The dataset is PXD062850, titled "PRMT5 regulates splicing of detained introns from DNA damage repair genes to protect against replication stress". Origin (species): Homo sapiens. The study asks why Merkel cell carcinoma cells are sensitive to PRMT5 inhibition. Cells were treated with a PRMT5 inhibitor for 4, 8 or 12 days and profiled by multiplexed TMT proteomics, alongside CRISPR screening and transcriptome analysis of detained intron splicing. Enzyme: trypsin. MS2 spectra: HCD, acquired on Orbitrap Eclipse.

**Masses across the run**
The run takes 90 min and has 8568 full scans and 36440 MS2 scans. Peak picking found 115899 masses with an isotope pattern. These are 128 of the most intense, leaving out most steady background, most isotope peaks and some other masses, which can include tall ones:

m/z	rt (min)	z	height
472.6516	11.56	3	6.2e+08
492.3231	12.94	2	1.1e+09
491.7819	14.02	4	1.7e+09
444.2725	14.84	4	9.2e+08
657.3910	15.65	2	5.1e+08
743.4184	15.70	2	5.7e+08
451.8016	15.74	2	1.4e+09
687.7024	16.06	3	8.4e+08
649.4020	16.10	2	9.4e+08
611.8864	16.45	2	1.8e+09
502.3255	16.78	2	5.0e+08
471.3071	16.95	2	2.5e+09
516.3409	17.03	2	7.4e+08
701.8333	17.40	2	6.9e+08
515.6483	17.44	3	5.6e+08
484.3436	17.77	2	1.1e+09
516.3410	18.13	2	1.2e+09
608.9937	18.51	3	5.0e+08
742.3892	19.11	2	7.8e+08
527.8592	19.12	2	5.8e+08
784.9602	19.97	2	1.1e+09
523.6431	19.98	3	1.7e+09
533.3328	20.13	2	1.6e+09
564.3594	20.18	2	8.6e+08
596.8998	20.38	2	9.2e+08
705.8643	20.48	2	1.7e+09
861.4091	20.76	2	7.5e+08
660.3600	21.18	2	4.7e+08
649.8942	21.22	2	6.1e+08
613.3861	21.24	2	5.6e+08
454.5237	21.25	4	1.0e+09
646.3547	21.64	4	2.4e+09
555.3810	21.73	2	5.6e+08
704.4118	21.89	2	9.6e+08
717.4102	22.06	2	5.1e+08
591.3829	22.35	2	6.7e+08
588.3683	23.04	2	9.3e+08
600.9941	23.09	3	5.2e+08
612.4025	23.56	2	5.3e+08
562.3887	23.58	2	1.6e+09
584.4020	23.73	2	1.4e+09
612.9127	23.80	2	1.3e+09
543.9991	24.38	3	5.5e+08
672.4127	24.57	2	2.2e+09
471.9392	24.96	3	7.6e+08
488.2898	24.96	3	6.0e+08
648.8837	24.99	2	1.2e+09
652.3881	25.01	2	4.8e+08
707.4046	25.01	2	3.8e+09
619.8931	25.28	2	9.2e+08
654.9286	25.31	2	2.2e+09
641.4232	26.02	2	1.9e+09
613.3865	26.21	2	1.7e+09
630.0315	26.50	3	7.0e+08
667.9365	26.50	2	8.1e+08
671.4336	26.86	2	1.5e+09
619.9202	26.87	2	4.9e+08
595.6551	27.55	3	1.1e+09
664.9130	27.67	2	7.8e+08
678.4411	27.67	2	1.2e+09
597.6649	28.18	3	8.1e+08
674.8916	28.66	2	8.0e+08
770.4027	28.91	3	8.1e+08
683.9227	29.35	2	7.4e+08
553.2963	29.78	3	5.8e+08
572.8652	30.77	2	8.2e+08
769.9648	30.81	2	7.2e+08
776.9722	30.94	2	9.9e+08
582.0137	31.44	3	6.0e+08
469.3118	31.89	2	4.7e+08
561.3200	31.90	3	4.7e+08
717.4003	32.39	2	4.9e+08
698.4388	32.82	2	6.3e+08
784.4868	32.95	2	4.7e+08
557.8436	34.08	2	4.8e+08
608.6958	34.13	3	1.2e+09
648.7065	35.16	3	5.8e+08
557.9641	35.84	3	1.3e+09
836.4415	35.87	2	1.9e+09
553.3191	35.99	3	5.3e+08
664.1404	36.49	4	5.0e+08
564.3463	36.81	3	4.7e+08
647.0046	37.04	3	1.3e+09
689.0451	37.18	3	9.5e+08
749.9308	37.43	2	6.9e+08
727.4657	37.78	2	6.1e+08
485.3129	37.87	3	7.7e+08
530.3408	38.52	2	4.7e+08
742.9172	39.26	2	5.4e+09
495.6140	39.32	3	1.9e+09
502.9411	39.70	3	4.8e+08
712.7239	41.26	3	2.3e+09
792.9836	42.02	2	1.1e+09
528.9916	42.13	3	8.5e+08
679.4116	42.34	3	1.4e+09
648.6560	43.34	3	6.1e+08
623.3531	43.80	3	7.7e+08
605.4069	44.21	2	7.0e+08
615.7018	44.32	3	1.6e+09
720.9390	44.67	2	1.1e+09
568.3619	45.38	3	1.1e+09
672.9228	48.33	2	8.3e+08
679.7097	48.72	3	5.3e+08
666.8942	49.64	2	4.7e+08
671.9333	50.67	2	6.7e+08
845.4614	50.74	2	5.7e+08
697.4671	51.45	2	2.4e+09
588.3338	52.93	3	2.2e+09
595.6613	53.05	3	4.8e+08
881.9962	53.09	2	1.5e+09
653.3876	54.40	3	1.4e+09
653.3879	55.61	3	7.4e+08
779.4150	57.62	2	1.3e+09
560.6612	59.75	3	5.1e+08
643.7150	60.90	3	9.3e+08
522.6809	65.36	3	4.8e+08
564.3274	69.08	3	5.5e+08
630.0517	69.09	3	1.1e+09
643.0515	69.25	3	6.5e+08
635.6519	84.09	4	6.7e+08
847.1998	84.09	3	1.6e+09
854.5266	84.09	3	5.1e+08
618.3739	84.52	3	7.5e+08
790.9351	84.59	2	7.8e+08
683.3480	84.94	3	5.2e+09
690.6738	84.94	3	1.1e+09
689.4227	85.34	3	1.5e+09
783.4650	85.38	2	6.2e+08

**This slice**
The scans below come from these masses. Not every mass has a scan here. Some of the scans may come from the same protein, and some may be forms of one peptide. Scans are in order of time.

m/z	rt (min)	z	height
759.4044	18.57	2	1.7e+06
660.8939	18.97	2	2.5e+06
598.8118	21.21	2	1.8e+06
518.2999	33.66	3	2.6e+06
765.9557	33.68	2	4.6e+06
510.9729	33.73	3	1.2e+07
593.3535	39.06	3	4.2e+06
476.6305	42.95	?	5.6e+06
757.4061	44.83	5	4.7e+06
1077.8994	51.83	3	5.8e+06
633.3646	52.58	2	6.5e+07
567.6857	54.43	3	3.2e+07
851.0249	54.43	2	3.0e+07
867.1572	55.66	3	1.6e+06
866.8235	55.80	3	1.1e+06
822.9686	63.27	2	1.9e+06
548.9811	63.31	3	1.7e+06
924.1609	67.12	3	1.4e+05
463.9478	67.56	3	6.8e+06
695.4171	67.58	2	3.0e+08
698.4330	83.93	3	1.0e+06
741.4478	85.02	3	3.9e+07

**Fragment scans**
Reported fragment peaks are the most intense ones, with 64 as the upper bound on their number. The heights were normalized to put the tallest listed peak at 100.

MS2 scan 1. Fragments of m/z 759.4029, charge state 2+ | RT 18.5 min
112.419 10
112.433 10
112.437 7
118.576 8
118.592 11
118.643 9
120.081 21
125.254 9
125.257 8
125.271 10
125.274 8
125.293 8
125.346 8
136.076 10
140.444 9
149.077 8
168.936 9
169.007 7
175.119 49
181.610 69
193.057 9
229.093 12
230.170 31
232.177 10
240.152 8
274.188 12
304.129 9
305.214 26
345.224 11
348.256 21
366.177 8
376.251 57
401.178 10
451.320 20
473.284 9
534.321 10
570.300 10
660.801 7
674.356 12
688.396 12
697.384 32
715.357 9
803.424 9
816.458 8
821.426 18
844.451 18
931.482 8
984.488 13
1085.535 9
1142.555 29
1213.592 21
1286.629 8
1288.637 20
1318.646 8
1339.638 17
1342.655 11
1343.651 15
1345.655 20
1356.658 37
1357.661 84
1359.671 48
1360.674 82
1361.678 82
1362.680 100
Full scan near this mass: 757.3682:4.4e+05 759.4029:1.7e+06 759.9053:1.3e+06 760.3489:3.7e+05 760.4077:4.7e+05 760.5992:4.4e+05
Assignments: [(175.119, "y1"), (274.188, "y2"), (345.224, "y3"), (473.284, "y4"), (674.356, "y6"), (821.426, "y7"), (984.488, "y8"), (1085.535, "y9"), (1142.555, "y10"), (376.251, "b1"), (534.321, "b3"), (697.384, "b4"), (844.451, "b5"), (931.482, "b6"), (570.300, "y5-NH3"), (348.256, "a1"), (816.458, "a5"), (401.178, "internal SNQA"), (120.081, "F immonium"), (136.076, "Y immonium"), (305.214, "intact tag")]
Assignment: (+304.21)-AGTYFSNQAVR
Posterior probability: 99%

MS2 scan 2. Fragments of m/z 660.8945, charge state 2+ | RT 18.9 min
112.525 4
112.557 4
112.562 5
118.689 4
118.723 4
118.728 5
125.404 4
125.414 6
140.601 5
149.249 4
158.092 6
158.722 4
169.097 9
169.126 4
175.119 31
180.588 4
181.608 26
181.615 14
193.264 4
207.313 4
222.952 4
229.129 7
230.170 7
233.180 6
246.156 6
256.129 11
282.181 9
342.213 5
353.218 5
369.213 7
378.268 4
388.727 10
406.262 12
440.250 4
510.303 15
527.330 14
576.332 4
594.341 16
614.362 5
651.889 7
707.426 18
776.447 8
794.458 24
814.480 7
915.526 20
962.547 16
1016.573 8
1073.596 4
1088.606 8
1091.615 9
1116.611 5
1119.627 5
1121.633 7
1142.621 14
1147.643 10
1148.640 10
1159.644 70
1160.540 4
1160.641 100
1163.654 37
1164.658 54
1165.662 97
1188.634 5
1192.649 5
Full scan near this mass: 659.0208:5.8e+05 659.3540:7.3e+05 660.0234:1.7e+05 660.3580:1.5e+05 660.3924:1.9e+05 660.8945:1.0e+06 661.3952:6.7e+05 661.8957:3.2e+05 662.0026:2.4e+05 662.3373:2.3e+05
Assignments: [(175.119, "y1"), (246.156, "y2"), (527.330, "y5"), (614.362, "y6"), (814.480, "y8"), (915.526, "y9"), (406.262, "b1"), (594.341, "b3"), (707.426, "b4"), (794.458, "b5"), (962.547, "b7"), (158.092, "y1-NH3"), (229.129, "y2-NH3"), (342.213, "y3-NH3"), (510.303, "y5-NH3"), (576.332, "b3-H2O"), (776.447, "b5-H2O"), (378.268, "a1"), (651.889, "parent-H2O++"), (256.129, "internal SPA"), (282.181, "internal PAL"), (353.218, "internal PALA"), (369.213, "internal ISPA")]
Assignment: (+304.21)-TTSISPALAR
Posterior probability: 99%

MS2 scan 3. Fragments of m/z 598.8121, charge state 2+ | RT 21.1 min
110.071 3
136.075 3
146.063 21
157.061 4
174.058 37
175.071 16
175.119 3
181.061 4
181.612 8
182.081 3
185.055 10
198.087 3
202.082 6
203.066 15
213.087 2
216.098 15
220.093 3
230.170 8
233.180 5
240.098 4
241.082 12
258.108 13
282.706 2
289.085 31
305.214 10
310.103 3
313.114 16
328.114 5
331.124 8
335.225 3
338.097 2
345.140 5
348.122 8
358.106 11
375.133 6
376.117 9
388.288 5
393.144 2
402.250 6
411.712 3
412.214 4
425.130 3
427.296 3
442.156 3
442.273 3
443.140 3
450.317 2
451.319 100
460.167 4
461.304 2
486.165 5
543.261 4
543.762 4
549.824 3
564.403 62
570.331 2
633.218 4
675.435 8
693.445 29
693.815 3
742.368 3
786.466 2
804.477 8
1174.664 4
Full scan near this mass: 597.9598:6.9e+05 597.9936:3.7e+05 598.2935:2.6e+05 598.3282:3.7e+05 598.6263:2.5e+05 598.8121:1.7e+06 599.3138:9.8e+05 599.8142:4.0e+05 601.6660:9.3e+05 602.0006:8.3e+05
Assignments: [(451.319, "y1"), (564.403, "y2"), (693.445, "y3"), (174.058, "b1"), (289.085, "b2"), (376.117, "b3"), (633.218, "b5"), (675.435, "y3-H2O"), (804.477, "y4-NH3"), (402.250, "y4-H2O++"), (358.106, "b3-H2O"), (486.165, "b4-H2O"), (146.063, "a1"), (348.122, "a3"), (175.071, "internal DS-CO"), (185.055, "internal DS-H2O"), (198.087, "internal SQ-H2O"), (203.066, "internal DS"), (216.098, "internal SQ"), (240.098, "internal QE-H2O"), (258.108, "internal QE"), (313.114, "internal DSQ-H2O"), (331.124, "internal DSQ"), (345.140, "internal SQE"), (460.167, "internal DSQE"), (305.214, "intact tag")]
Assignment: (+42.01)-MDSQELK(+304.21)
Posterior probability: 99%

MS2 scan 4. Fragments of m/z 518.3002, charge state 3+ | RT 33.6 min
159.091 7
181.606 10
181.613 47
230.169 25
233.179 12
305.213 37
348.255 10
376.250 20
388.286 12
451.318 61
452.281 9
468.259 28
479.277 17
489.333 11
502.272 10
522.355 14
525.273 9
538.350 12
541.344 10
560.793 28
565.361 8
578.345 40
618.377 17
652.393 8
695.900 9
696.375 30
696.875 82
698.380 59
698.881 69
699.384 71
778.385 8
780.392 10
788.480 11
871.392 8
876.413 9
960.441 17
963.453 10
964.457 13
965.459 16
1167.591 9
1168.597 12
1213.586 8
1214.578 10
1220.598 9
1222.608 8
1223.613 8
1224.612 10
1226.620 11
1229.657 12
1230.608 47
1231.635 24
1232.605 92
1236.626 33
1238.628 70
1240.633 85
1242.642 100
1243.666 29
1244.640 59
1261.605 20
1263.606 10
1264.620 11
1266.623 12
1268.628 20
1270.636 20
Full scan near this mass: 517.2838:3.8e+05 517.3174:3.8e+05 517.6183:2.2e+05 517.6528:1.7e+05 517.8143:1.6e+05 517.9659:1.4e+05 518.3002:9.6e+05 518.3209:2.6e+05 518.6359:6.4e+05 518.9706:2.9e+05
Assignments: [(451.318, "y1"), (522.355, "y2"), (468.259, "y5++"), (376.250, "b1"), (489.333, "b2"), (618.377, "b3"), (348.255, "a1"), (305.213, "intact tag")]
Assignment: (+304.21)-ALEYVEAK(+304.21) with a sodium ion in place of a proton (+21.982 Da); the site is not settled
Posterior probability: 40%

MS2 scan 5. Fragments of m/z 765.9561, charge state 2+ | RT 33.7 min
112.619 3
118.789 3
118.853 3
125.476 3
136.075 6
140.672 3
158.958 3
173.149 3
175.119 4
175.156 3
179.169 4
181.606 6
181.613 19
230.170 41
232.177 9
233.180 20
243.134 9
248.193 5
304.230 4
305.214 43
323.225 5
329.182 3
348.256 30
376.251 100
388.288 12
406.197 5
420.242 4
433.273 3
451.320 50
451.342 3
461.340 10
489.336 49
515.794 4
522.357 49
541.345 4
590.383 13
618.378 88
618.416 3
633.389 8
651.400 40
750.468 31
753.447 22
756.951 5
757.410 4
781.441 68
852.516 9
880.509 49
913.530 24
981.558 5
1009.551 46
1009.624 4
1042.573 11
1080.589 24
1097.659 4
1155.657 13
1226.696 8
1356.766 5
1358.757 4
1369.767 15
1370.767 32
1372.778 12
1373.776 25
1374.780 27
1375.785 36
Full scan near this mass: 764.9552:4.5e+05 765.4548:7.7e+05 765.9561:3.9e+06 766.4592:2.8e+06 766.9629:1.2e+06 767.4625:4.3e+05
Assignments: [(451.320, "y1"), (522.357, "y2"), (651.400, "y3"), (750.468, "y4"), (913.530, "y5"), (1042.573, "y6"), (1155.657, "y7"), (376.251, "b1"), (489.336, "b2"), (618.378, "b3"), (781.441, "b4"), (880.509, "b5"), (1009.551, "b6"), (1080.589, "b7"), (633.389, "y3-H2O"), (348.256, "a1"), (461.340, "a2"), (590.383, "a3"), (753.447, "a4"), (852.516, "a5"), (981.558, "a6"), (756.951, "parent-H2O++"), (243.134, "internal LE"), (406.197, "internal LEY"), (136.075, "Y immonium"), (305.214, "intact tag")]
Assignment: (+304.21)-ALEYVEAK(+304.21)
Posterior probability: 99%

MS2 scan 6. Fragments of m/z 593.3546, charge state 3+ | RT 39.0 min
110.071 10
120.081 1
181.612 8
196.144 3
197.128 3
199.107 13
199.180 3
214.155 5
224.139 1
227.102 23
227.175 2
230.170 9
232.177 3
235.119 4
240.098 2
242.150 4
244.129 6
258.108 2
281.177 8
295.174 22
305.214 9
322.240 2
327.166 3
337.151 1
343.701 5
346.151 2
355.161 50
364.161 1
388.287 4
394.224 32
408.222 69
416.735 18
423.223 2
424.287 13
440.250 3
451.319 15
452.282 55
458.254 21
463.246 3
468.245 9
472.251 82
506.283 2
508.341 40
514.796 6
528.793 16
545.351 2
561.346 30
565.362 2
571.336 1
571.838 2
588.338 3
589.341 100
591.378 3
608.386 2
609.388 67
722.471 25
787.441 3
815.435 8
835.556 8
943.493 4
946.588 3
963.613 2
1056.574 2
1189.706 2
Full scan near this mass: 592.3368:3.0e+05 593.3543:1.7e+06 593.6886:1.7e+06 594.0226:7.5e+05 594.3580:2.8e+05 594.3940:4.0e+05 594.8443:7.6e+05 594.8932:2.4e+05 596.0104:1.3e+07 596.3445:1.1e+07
Assignments: [(451.319, "y1"), (508.341, "y2"), (609.388, "y3"), (722.471, "y4"), (835.556, "y5"), (963.613, "y6"), (1189.706, "y8"), (452.282, "b1"), (589.341, "b2"), (295.174, "b2++"), (343.701, "b3++"), (815.435, "b4"), (408.222, "b4++"), (943.493, "b5"), (472.251, "b5++"), (1056.574, "b6"), (528.793, "b6++"), (591.378, "y3-H2O"), (946.588, "y6-NH3"), (463.246, "b5-H2O++"), (424.287, "a1"), (561.346, "a2"), (787.441, "a4"), (199.107, "internal PE-CO"), (199.180, "internal LI-CO"), (214.155, "internal QL-CO"), (227.102, "internal PE"), (227.175, "internal LI"), (235.119, "internal HP"), (240.098, "internal EQ-H2O"), (242.150, "internal QL"), (258.108, "internal EQ"), (337.151, "internal PEQ-H2O"), (346.151, "internal HPE-H2O"), (355.161, "internal PEQ"), (364.161, "internal HPE"), (468.245, "internal PEQL"), (110.071, "H immonium"), (120.081, "F immonium"), (305.214, "intact tag")]
Assignment: (+304.21)-FHPEQLITGK(+304.21)
Posterior probability: 99%

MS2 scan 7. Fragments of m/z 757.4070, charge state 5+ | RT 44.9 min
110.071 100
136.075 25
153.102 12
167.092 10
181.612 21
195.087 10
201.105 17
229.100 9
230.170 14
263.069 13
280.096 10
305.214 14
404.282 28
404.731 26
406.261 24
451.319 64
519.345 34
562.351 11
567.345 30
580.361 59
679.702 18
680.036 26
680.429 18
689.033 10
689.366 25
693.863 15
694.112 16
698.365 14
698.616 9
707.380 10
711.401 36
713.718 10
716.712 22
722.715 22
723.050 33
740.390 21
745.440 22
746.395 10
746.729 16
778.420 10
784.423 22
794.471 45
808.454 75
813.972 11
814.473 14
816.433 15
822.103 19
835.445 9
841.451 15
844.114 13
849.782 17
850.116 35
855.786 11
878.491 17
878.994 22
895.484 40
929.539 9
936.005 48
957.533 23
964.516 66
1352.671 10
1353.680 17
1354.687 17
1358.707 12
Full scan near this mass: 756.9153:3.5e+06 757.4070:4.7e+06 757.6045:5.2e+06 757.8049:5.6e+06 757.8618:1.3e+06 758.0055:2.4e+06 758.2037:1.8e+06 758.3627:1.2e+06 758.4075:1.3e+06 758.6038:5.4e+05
Assignments: [(451.319, "y1"), (580.361, "y2"), (711.401, "y3"), (808.454, "y4"), (404.731, "y4++"), (895.484, "y5"), (406.261, "b1"), (519.345, "b2"), (745.440, "b4"), (813.972, "b12++"), (878.491, "b13++"), (936.005, "b14++"), (964.516, "b15++"), (689.033, "b16+++"), (722.715, "b17+++"), (746.395, "b18+++"), (822.103, "b20+++"), (855.786, "b21+++"), (562.351, "y2-H2O"), (167.092, "internal GH-CO"), (195.087, "internal GH"), (201.105, "internal PM-CO"), (229.100, "internal PM"), (110.071, "H immonium"), (305.214, "intact tag"), (689.366, "b16+++ iso1"), (723.050, "b17+++ iso1"), (746.729, "b18+++ iso1"), (814.473, "b12++ iso1"), (878.994, "b13++ iso1")]
Assignment: (+304.21)-TIPELSVRPSELEDGHTALNTHSVSPMEK(+304.21)
Posterior probability: 99%

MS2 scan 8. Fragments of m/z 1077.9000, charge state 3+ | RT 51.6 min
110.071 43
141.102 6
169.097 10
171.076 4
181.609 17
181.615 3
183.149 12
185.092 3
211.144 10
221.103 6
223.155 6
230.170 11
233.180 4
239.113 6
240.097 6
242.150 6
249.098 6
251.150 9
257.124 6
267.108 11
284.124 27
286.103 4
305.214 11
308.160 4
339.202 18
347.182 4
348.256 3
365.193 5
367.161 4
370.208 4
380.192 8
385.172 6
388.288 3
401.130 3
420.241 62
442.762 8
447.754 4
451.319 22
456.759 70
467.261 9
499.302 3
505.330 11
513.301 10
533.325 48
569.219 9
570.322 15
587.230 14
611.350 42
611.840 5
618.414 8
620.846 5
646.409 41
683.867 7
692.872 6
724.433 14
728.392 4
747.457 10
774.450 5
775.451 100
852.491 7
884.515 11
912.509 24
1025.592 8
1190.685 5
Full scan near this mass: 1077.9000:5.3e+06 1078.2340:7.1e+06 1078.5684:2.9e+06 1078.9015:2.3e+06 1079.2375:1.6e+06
Assignments: [(451.319, "y1"), (611.350, "y2"), (724.433, "y3"), (852.491, "y4"), (1190.685, "y7"), (420.241, "b1"), (533.325, "b2"), (646.409, "b3"), (775.451, "b4"), (912.509, "b5"), (456.759, "b5++"), (1025.592, "b6"), (513.301, "b6++"), (570.322, "b7++"), (620.846, "b8++"), (692.872, "b10++"), (728.392, "b11++"), (447.754, "b5-H2O++"), (611.840, "b8-H2O++"), (683.867, "b10-H2O++"), (505.330, "a2"), (618.414, "a3"), (747.457, "a4"), (884.515, "a5"), (141.102, "internal AP-CO"), (169.097, "internal AP"), (183.149, "internal PL-CO"), (211.144, "internal PL"), (223.155, "internal HL-CO"), (239.113, "internal EH-CO"), (242.150, "internal LQ"), (249.098, "internal EH-H2O"), (251.150, "internal HL"), (257.124, "internal QQ"), (267.108, "internal EH"), (284.124, "internal PAD"), (339.202, "internal PLQ"), (365.193, "internal HLN"), (370.208, "internal LQQ"), (380.192, "internal IEH"), (385.172, "internal PADT"), (467.261, "internal PLQQ"), (587.230, "internal PADTSD"), (110.071, "H immonium"), (305.214, "intact tag")]
Assignment: (+304.21)-DIIEHLNTSGAPADTSDPLQQIC(+57.02)K(+304.21)
Posterior probability: 99%

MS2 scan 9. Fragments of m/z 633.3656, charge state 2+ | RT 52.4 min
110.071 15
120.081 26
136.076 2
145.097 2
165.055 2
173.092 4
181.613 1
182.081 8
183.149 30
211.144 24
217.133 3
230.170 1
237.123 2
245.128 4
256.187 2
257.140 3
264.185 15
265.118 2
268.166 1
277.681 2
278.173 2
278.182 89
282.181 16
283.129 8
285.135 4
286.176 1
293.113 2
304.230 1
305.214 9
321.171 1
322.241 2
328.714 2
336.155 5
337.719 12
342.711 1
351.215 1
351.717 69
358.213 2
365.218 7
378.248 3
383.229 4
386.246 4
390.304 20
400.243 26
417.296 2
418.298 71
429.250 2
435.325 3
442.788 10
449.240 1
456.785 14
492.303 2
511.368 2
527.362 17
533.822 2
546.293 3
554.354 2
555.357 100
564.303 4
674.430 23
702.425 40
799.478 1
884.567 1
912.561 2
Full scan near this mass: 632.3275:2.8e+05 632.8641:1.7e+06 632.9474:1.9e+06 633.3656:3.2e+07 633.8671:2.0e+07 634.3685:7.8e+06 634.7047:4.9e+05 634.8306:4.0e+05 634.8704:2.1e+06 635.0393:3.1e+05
Assignments: [(182.081, "y1"), (283.129, "y2"), (564.303, "y5"), (418.298, "b1"), (555.357, "b2"), (702.425, "b3"), (799.478, "b4"), (400.243, "b4++"), (912.561, "b5"), (456.785, "b5++"), (492.303, "b6++"), (265.118, "y2-H2O"), (336.155, "y3-H2O"), (449.240, "y4-H2O"), (546.293, "y5-H2O"), (533.822, "b7-H2O++"), (390.304, "a1"), (527.362, "a2"), (674.430, "a3"), (884.567, "a5"), (145.097, "internal AT-CO"), (173.092, "internal AT"), (183.149, "internal PL-CO"), (211.144, "internal PL"), (217.133, "internal FP-CO"), (245.128, "internal FP"), (257.140, "internal HF-CO"), (268.166, "internal LAT-H2O"), (282.181, "internal PLA"), (285.135, "internal HF"), (286.176, "internal LAT"), (358.213, "internal FPL"), (383.229, "internal PLAT"), (429.250, "internal FPLA"), (110.071, "H immonium"), (120.081, "F immonium"), (136.076, "Y immonium"), (305.214, "intact tag")]
Assignment: (+304.21)-IHFPLATY
Posterior probability: 99%

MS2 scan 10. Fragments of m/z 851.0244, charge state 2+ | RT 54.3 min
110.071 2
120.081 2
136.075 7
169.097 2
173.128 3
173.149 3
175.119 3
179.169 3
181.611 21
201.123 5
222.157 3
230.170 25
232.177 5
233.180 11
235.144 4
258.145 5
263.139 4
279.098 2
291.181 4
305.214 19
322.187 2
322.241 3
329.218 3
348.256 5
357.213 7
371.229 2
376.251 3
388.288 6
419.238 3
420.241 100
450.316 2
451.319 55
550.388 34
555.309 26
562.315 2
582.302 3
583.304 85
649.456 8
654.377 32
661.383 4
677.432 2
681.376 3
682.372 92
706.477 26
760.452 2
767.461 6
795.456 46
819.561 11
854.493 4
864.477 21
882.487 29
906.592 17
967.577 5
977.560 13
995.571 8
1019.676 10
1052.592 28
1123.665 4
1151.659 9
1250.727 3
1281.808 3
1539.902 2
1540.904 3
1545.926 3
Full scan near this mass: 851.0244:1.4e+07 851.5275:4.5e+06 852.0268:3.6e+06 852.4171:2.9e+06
Assignments: [(451.319, "y1"), (550.388, "y2"), (649.456, "y3"), (706.477, "y4"), (819.561, "y5"), (906.592, "y6"), (1019.676, "y7"), (1281.808, "y9"), (420.241, "b1"), (583.304, "b2"), (682.372, "b3"), (795.456, "b4"), (882.487, "b5"), (995.571, "b6"), (1052.592, "b7"), (1151.659, "b8"), (1250.727, "b9"), (864.477, "b5-H2O"), (977.560, "b6-H2O"), (555.309, "a2"), (654.377, "a3"), (767.461, "a4"), (854.493, "a5"), (967.577, "a6"), (1123.665, "a8"), (173.128, "internal IS-CO"), (201.123, "internal IS"), (235.144, "internal YV-CO"), (258.145, "internal SLG"), (263.139, "internal YV"), (357.213, "internal SLGV"), (371.229, "internal ISLG"), (136.075, "Y immonium"), (305.214, "intact tag")]
Assignment: (+304.21)-DYVISLGVVK(+304.21)
Posterior probability: 99%

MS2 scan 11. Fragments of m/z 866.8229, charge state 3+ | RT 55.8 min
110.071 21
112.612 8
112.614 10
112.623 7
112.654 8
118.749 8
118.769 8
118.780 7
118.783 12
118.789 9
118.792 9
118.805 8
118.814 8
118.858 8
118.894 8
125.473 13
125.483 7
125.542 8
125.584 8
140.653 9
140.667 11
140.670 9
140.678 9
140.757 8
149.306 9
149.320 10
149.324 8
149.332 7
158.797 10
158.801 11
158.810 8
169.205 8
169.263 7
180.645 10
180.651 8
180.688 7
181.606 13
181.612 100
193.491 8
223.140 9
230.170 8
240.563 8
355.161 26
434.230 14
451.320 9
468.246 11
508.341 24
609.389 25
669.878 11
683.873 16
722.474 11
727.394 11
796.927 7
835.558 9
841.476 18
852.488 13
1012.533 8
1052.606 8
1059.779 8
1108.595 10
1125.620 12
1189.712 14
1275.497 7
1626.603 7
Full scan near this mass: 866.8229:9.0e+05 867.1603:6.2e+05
Relative to scan 6, this peptide measures about 820.40 Da heavier. Shared peaks include scan 6's y1, y2, y3, y4, y5 and y8.
Assignments: [(451.320, "y1"), (508.341, "y2"), (609.389, "y3"), (722.474, "y4"), (835.558, "y5"), (1189.712, "y8"), (727.394, "b4"), (1012.533, "b6"), (1125.620, "b7"), (1108.595, "b7-NH3"), (355.161, "internal PEQ"), (468.246, "internal PEQL"), (110.071, "H immonium")]
Assignment: (+304.21)-TGTYRQ(+0.98)LFHPEQLITGK(+304.21)
Posterior probability: 85%

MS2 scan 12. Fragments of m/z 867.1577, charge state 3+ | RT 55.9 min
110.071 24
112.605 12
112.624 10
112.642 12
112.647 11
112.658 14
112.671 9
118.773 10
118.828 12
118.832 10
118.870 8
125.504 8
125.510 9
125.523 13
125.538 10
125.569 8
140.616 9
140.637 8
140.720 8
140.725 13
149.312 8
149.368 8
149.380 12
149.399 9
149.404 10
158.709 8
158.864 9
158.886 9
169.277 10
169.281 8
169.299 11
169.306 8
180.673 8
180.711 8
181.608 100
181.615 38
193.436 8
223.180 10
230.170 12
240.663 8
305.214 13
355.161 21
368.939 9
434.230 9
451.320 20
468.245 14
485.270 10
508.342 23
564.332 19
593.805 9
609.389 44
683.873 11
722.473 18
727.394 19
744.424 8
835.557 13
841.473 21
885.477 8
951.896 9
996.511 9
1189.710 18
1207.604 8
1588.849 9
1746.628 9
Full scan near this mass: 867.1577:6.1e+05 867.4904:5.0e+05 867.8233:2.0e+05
Assignments: [(451.320, "y1"), (508.342, "y2"), (609.389, "y3"), (722.473, "y4"), (835.557, "y5"), (1189.710, "y8"), (564.332, "b3"), (727.394, "b4"), (355.161, "internal PEQ"), (468.245, "internal PEQL"), (110.071, "H immonium"), (305.214, "intact tag")]
Assignment: (+304.21)-TGTYRQ(+0.98)LFHPEQLITGK(+304.21) isolated at M+1
Posterior probability: 85%

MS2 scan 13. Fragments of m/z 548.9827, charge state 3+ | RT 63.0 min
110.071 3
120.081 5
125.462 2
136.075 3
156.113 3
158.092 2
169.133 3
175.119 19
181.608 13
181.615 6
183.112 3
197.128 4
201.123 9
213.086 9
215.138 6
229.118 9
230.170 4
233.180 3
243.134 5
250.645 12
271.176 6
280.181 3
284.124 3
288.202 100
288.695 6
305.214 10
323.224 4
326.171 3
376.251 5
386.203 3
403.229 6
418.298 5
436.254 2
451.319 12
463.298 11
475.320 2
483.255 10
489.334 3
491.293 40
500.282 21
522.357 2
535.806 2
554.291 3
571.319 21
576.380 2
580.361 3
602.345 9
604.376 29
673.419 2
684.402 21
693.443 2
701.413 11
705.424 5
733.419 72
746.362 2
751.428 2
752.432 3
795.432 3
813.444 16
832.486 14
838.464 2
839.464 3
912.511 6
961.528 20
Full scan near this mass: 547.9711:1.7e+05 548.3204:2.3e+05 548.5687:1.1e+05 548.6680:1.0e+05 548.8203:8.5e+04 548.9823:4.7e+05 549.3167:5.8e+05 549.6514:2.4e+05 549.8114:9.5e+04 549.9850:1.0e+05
Assignments: [(175.119, "y1"), (288.202, "y2"), (403.229, "y3"), (500.282, "y4"), (250.645, "y4++"), (571.319, "y5"), (684.402, "y6"), (813.444, "y7"), (912.511, "y8"), (491.293, "b1"), (604.376, "b2"), (733.419, "b3"), (832.486, "b4"), (961.528, "b5"), (158.092, "y1-NH3"), (271.176, "y2-NH3"), (386.203, "y3-NH3"), (483.255, "y4-NH3"), (554.291, "y5-NH3"), (795.432, "y7-H2O"), (463.298, "a1"), (576.380, "a2"), (705.424, "a3"), (201.123, "internal EV-CO"), (213.086, "internal PD"), (215.138, "internal LE-CO"), (229.118, "internal EV"), (243.134, "internal LE"), (284.124, "internal APD"), (326.171, "internal PDI"), (305.214, "intact tag")]
Assignment: (+304.21)-WLEVEIAPDIR
Posterior probability: 99%

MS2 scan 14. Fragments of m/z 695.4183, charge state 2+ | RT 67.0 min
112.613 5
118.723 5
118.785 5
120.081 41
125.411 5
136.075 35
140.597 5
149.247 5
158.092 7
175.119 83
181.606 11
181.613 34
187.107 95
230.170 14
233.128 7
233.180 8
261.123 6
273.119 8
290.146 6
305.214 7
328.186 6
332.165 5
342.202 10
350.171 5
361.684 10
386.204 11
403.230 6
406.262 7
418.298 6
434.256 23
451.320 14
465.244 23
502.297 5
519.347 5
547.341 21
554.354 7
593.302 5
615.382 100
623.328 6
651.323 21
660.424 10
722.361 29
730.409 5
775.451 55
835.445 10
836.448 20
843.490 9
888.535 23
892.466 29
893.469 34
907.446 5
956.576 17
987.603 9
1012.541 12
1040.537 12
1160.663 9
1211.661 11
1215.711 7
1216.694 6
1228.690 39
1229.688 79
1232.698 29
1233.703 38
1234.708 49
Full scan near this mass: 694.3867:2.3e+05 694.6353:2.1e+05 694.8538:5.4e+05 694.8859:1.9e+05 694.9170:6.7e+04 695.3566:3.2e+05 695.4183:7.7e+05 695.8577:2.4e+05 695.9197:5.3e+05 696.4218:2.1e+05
Assignments: [(175.119, "y1"), (290.146, "y2"), (403.230, "y3"), (502.297, "y4"), (615.382, "y5"), (730.409, "y6"), (843.490, "y7"), (956.576, "y8"), (434.256, "b1"), (547.341, "b2"), (660.424, "b3"), (775.451, "b4"), (888.535, "b5"), (987.603, "b6"), (1215.711, "b8"), (158.092, "y1-NH3"), (273.119, "y2-NH3"), (386.204, "y3-NH3"), (406.262, "a1"), (519.347, "a2"), (328.186, "internal DLV"), (342.202, "internal IID"), (305.214, "intact tag")]
Assignment: (+304.21)-EIIDLVLDR
Posterior probability: 99%

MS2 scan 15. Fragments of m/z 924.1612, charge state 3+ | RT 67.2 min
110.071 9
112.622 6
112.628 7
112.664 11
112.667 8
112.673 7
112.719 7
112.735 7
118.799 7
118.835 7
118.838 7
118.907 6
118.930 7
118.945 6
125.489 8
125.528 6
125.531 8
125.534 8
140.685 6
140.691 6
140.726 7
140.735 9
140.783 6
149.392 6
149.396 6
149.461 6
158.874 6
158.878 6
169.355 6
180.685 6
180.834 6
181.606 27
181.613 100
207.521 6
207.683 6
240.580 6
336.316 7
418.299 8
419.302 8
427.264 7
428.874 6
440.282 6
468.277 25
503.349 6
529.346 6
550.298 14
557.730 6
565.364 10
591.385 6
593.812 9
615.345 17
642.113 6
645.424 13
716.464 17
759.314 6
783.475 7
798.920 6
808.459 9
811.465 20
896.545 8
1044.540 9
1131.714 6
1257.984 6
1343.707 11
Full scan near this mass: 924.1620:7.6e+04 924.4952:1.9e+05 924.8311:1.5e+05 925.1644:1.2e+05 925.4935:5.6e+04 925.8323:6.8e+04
Assignments: [(529.346, "y4"), (1044.540, "y9"), (1343.707, "y11"), (418.299, "b1"), (645.424, "b3"), (716.464, "b4"), (427.264, "b5++"), (550.298, "b7++"), (593.812, "b8++"), (110.071, "H immonium")]
Assignment: (+304.21)-ILNAHMDSLQWIDQNSALLQR
Posterior probability: 90%

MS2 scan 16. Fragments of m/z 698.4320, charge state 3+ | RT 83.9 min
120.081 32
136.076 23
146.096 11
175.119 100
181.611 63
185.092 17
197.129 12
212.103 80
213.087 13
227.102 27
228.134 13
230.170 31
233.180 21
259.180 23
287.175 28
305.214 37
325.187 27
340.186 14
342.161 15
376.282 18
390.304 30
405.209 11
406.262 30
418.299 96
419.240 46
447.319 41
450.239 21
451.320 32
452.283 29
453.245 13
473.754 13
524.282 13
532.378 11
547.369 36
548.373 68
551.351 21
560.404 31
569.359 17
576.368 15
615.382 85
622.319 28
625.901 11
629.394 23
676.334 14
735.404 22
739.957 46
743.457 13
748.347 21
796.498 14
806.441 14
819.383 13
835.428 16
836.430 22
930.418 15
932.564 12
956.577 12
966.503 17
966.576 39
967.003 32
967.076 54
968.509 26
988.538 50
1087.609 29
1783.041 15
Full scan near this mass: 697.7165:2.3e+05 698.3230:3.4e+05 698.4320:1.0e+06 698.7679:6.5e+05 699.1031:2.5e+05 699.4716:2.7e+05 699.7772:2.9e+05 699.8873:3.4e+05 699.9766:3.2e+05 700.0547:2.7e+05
Compared with scan 14, the neutral mass is about 703.45 Da heavier. Shared peaks include scan 14's y1, y5 and y8.
Assignments: [(175.119, "y1"), (615.382, "y5"), (956.577, "y8"), (406.262, "b1"), (576.368, "b3"), (569.359, "b5++"), (625.901, "b6++"), (739.957, "b8++"), (796.498, "b9++"), (548.373, "a3"), (305.214, "intact tag")]
Assignment: (+304.21)-TIGK(+304.21)EIIDLVLDR
Posterior probability: 99%

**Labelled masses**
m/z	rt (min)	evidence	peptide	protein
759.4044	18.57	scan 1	(+304.21)-AGTYFSNQAVR	PDCD11
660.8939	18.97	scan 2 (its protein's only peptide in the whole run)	(+304.21)-TTSISPALAR	TNIK (rests on one peptide)
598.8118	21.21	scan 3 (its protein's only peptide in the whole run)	(+42.01)-MDSQELK(+304.21)	TTC21B (rests on one peptide)
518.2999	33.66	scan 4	(+304.21)-ALEYVEAK(+304.21) and a sodium ion in place of a proton (+21.982 Da), position not fixed by the fragments (only a guess)	PDCD11, if the peptide is right
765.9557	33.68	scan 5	(+304.21)-ALEYVEAK(+304.21)	PDCD11
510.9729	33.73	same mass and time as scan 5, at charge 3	(+304.21)-ALEYVEAK(+304.21)	PDCD11
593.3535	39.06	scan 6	(+304.21)-FHPEQLITGK(+304.21)	TUBA1B (or a close relative)
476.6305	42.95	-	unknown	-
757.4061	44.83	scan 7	(+304.21)-TIPELSVRPSELEDGHTALNTHSVSPMEK(+304.21)	PDCD11
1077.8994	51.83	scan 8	(+304.21)-DIIEHLNTSGAPADTSDPLQQIC(+57.02)K(+304.21)	NUP62
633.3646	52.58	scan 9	(+304.21)-IHFPLATY	TUBA1B (or a close relative)
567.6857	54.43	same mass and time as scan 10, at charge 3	(+304.21)-DYVISLGVVK(+304.21)	KPNA4 (or a close relative)
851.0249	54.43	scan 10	(+304.21)-DYVISLGVVK(+304.21)	KPNA4 (or a close relative)
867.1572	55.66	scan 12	(+304.21)-TGTYRQ(+0.98)LFHPEQLITGK(+304.21) isolated at M+1	TUBA1B (or a close relative)
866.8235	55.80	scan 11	(+304.21)-TGTYRQ(+0.98)LFHPEQLITGK(+304.21)	TUBA1B (or a close relative)
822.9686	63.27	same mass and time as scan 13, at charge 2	(+304.21)-WLEVEIAPDIR	PDCD11
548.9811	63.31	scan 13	(+304.21)-WLEVEIAPDIR	PDCD11
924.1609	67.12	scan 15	(+304.21)-ILNAHMDSLQWIDQNSALLQR	NUP62
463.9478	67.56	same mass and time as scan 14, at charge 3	(+304.21)-EIIDLVLDR	TUBA1B (or a close relative)
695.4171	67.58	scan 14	(+304.21)-EIIDLVLDR	TUBA1B (or a close relative)
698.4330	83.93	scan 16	(+304.21)-TIGK(+304.21)EIIDLVLDR	TUBA1B (or a close relative)
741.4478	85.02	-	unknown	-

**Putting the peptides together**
- Scans 1, 5, 7 and 13: 4 peptides of Protein RRP5 homolog (PDCD11, Q14690). These scans cover residues 318-328, 1114-1142, 1165-1175 and 1858-1865 of its 1871 residues. Scan 4 may belong here too.
- Scans 6, 9, 11, 12, 14 and 16: 5 peptides of Tubulin alpha-1B chain (TUBA1B, P68363). These scans cover residues 80-96, 109-121 and 265-272 of its 451 residues. Each could also come from a close relative.
- Scans 8 and 15: 2 peptides of Nuclear pore glycoprotein p62 (NUP62, P37198). These scans cover residues 453-497 of its 522 residues.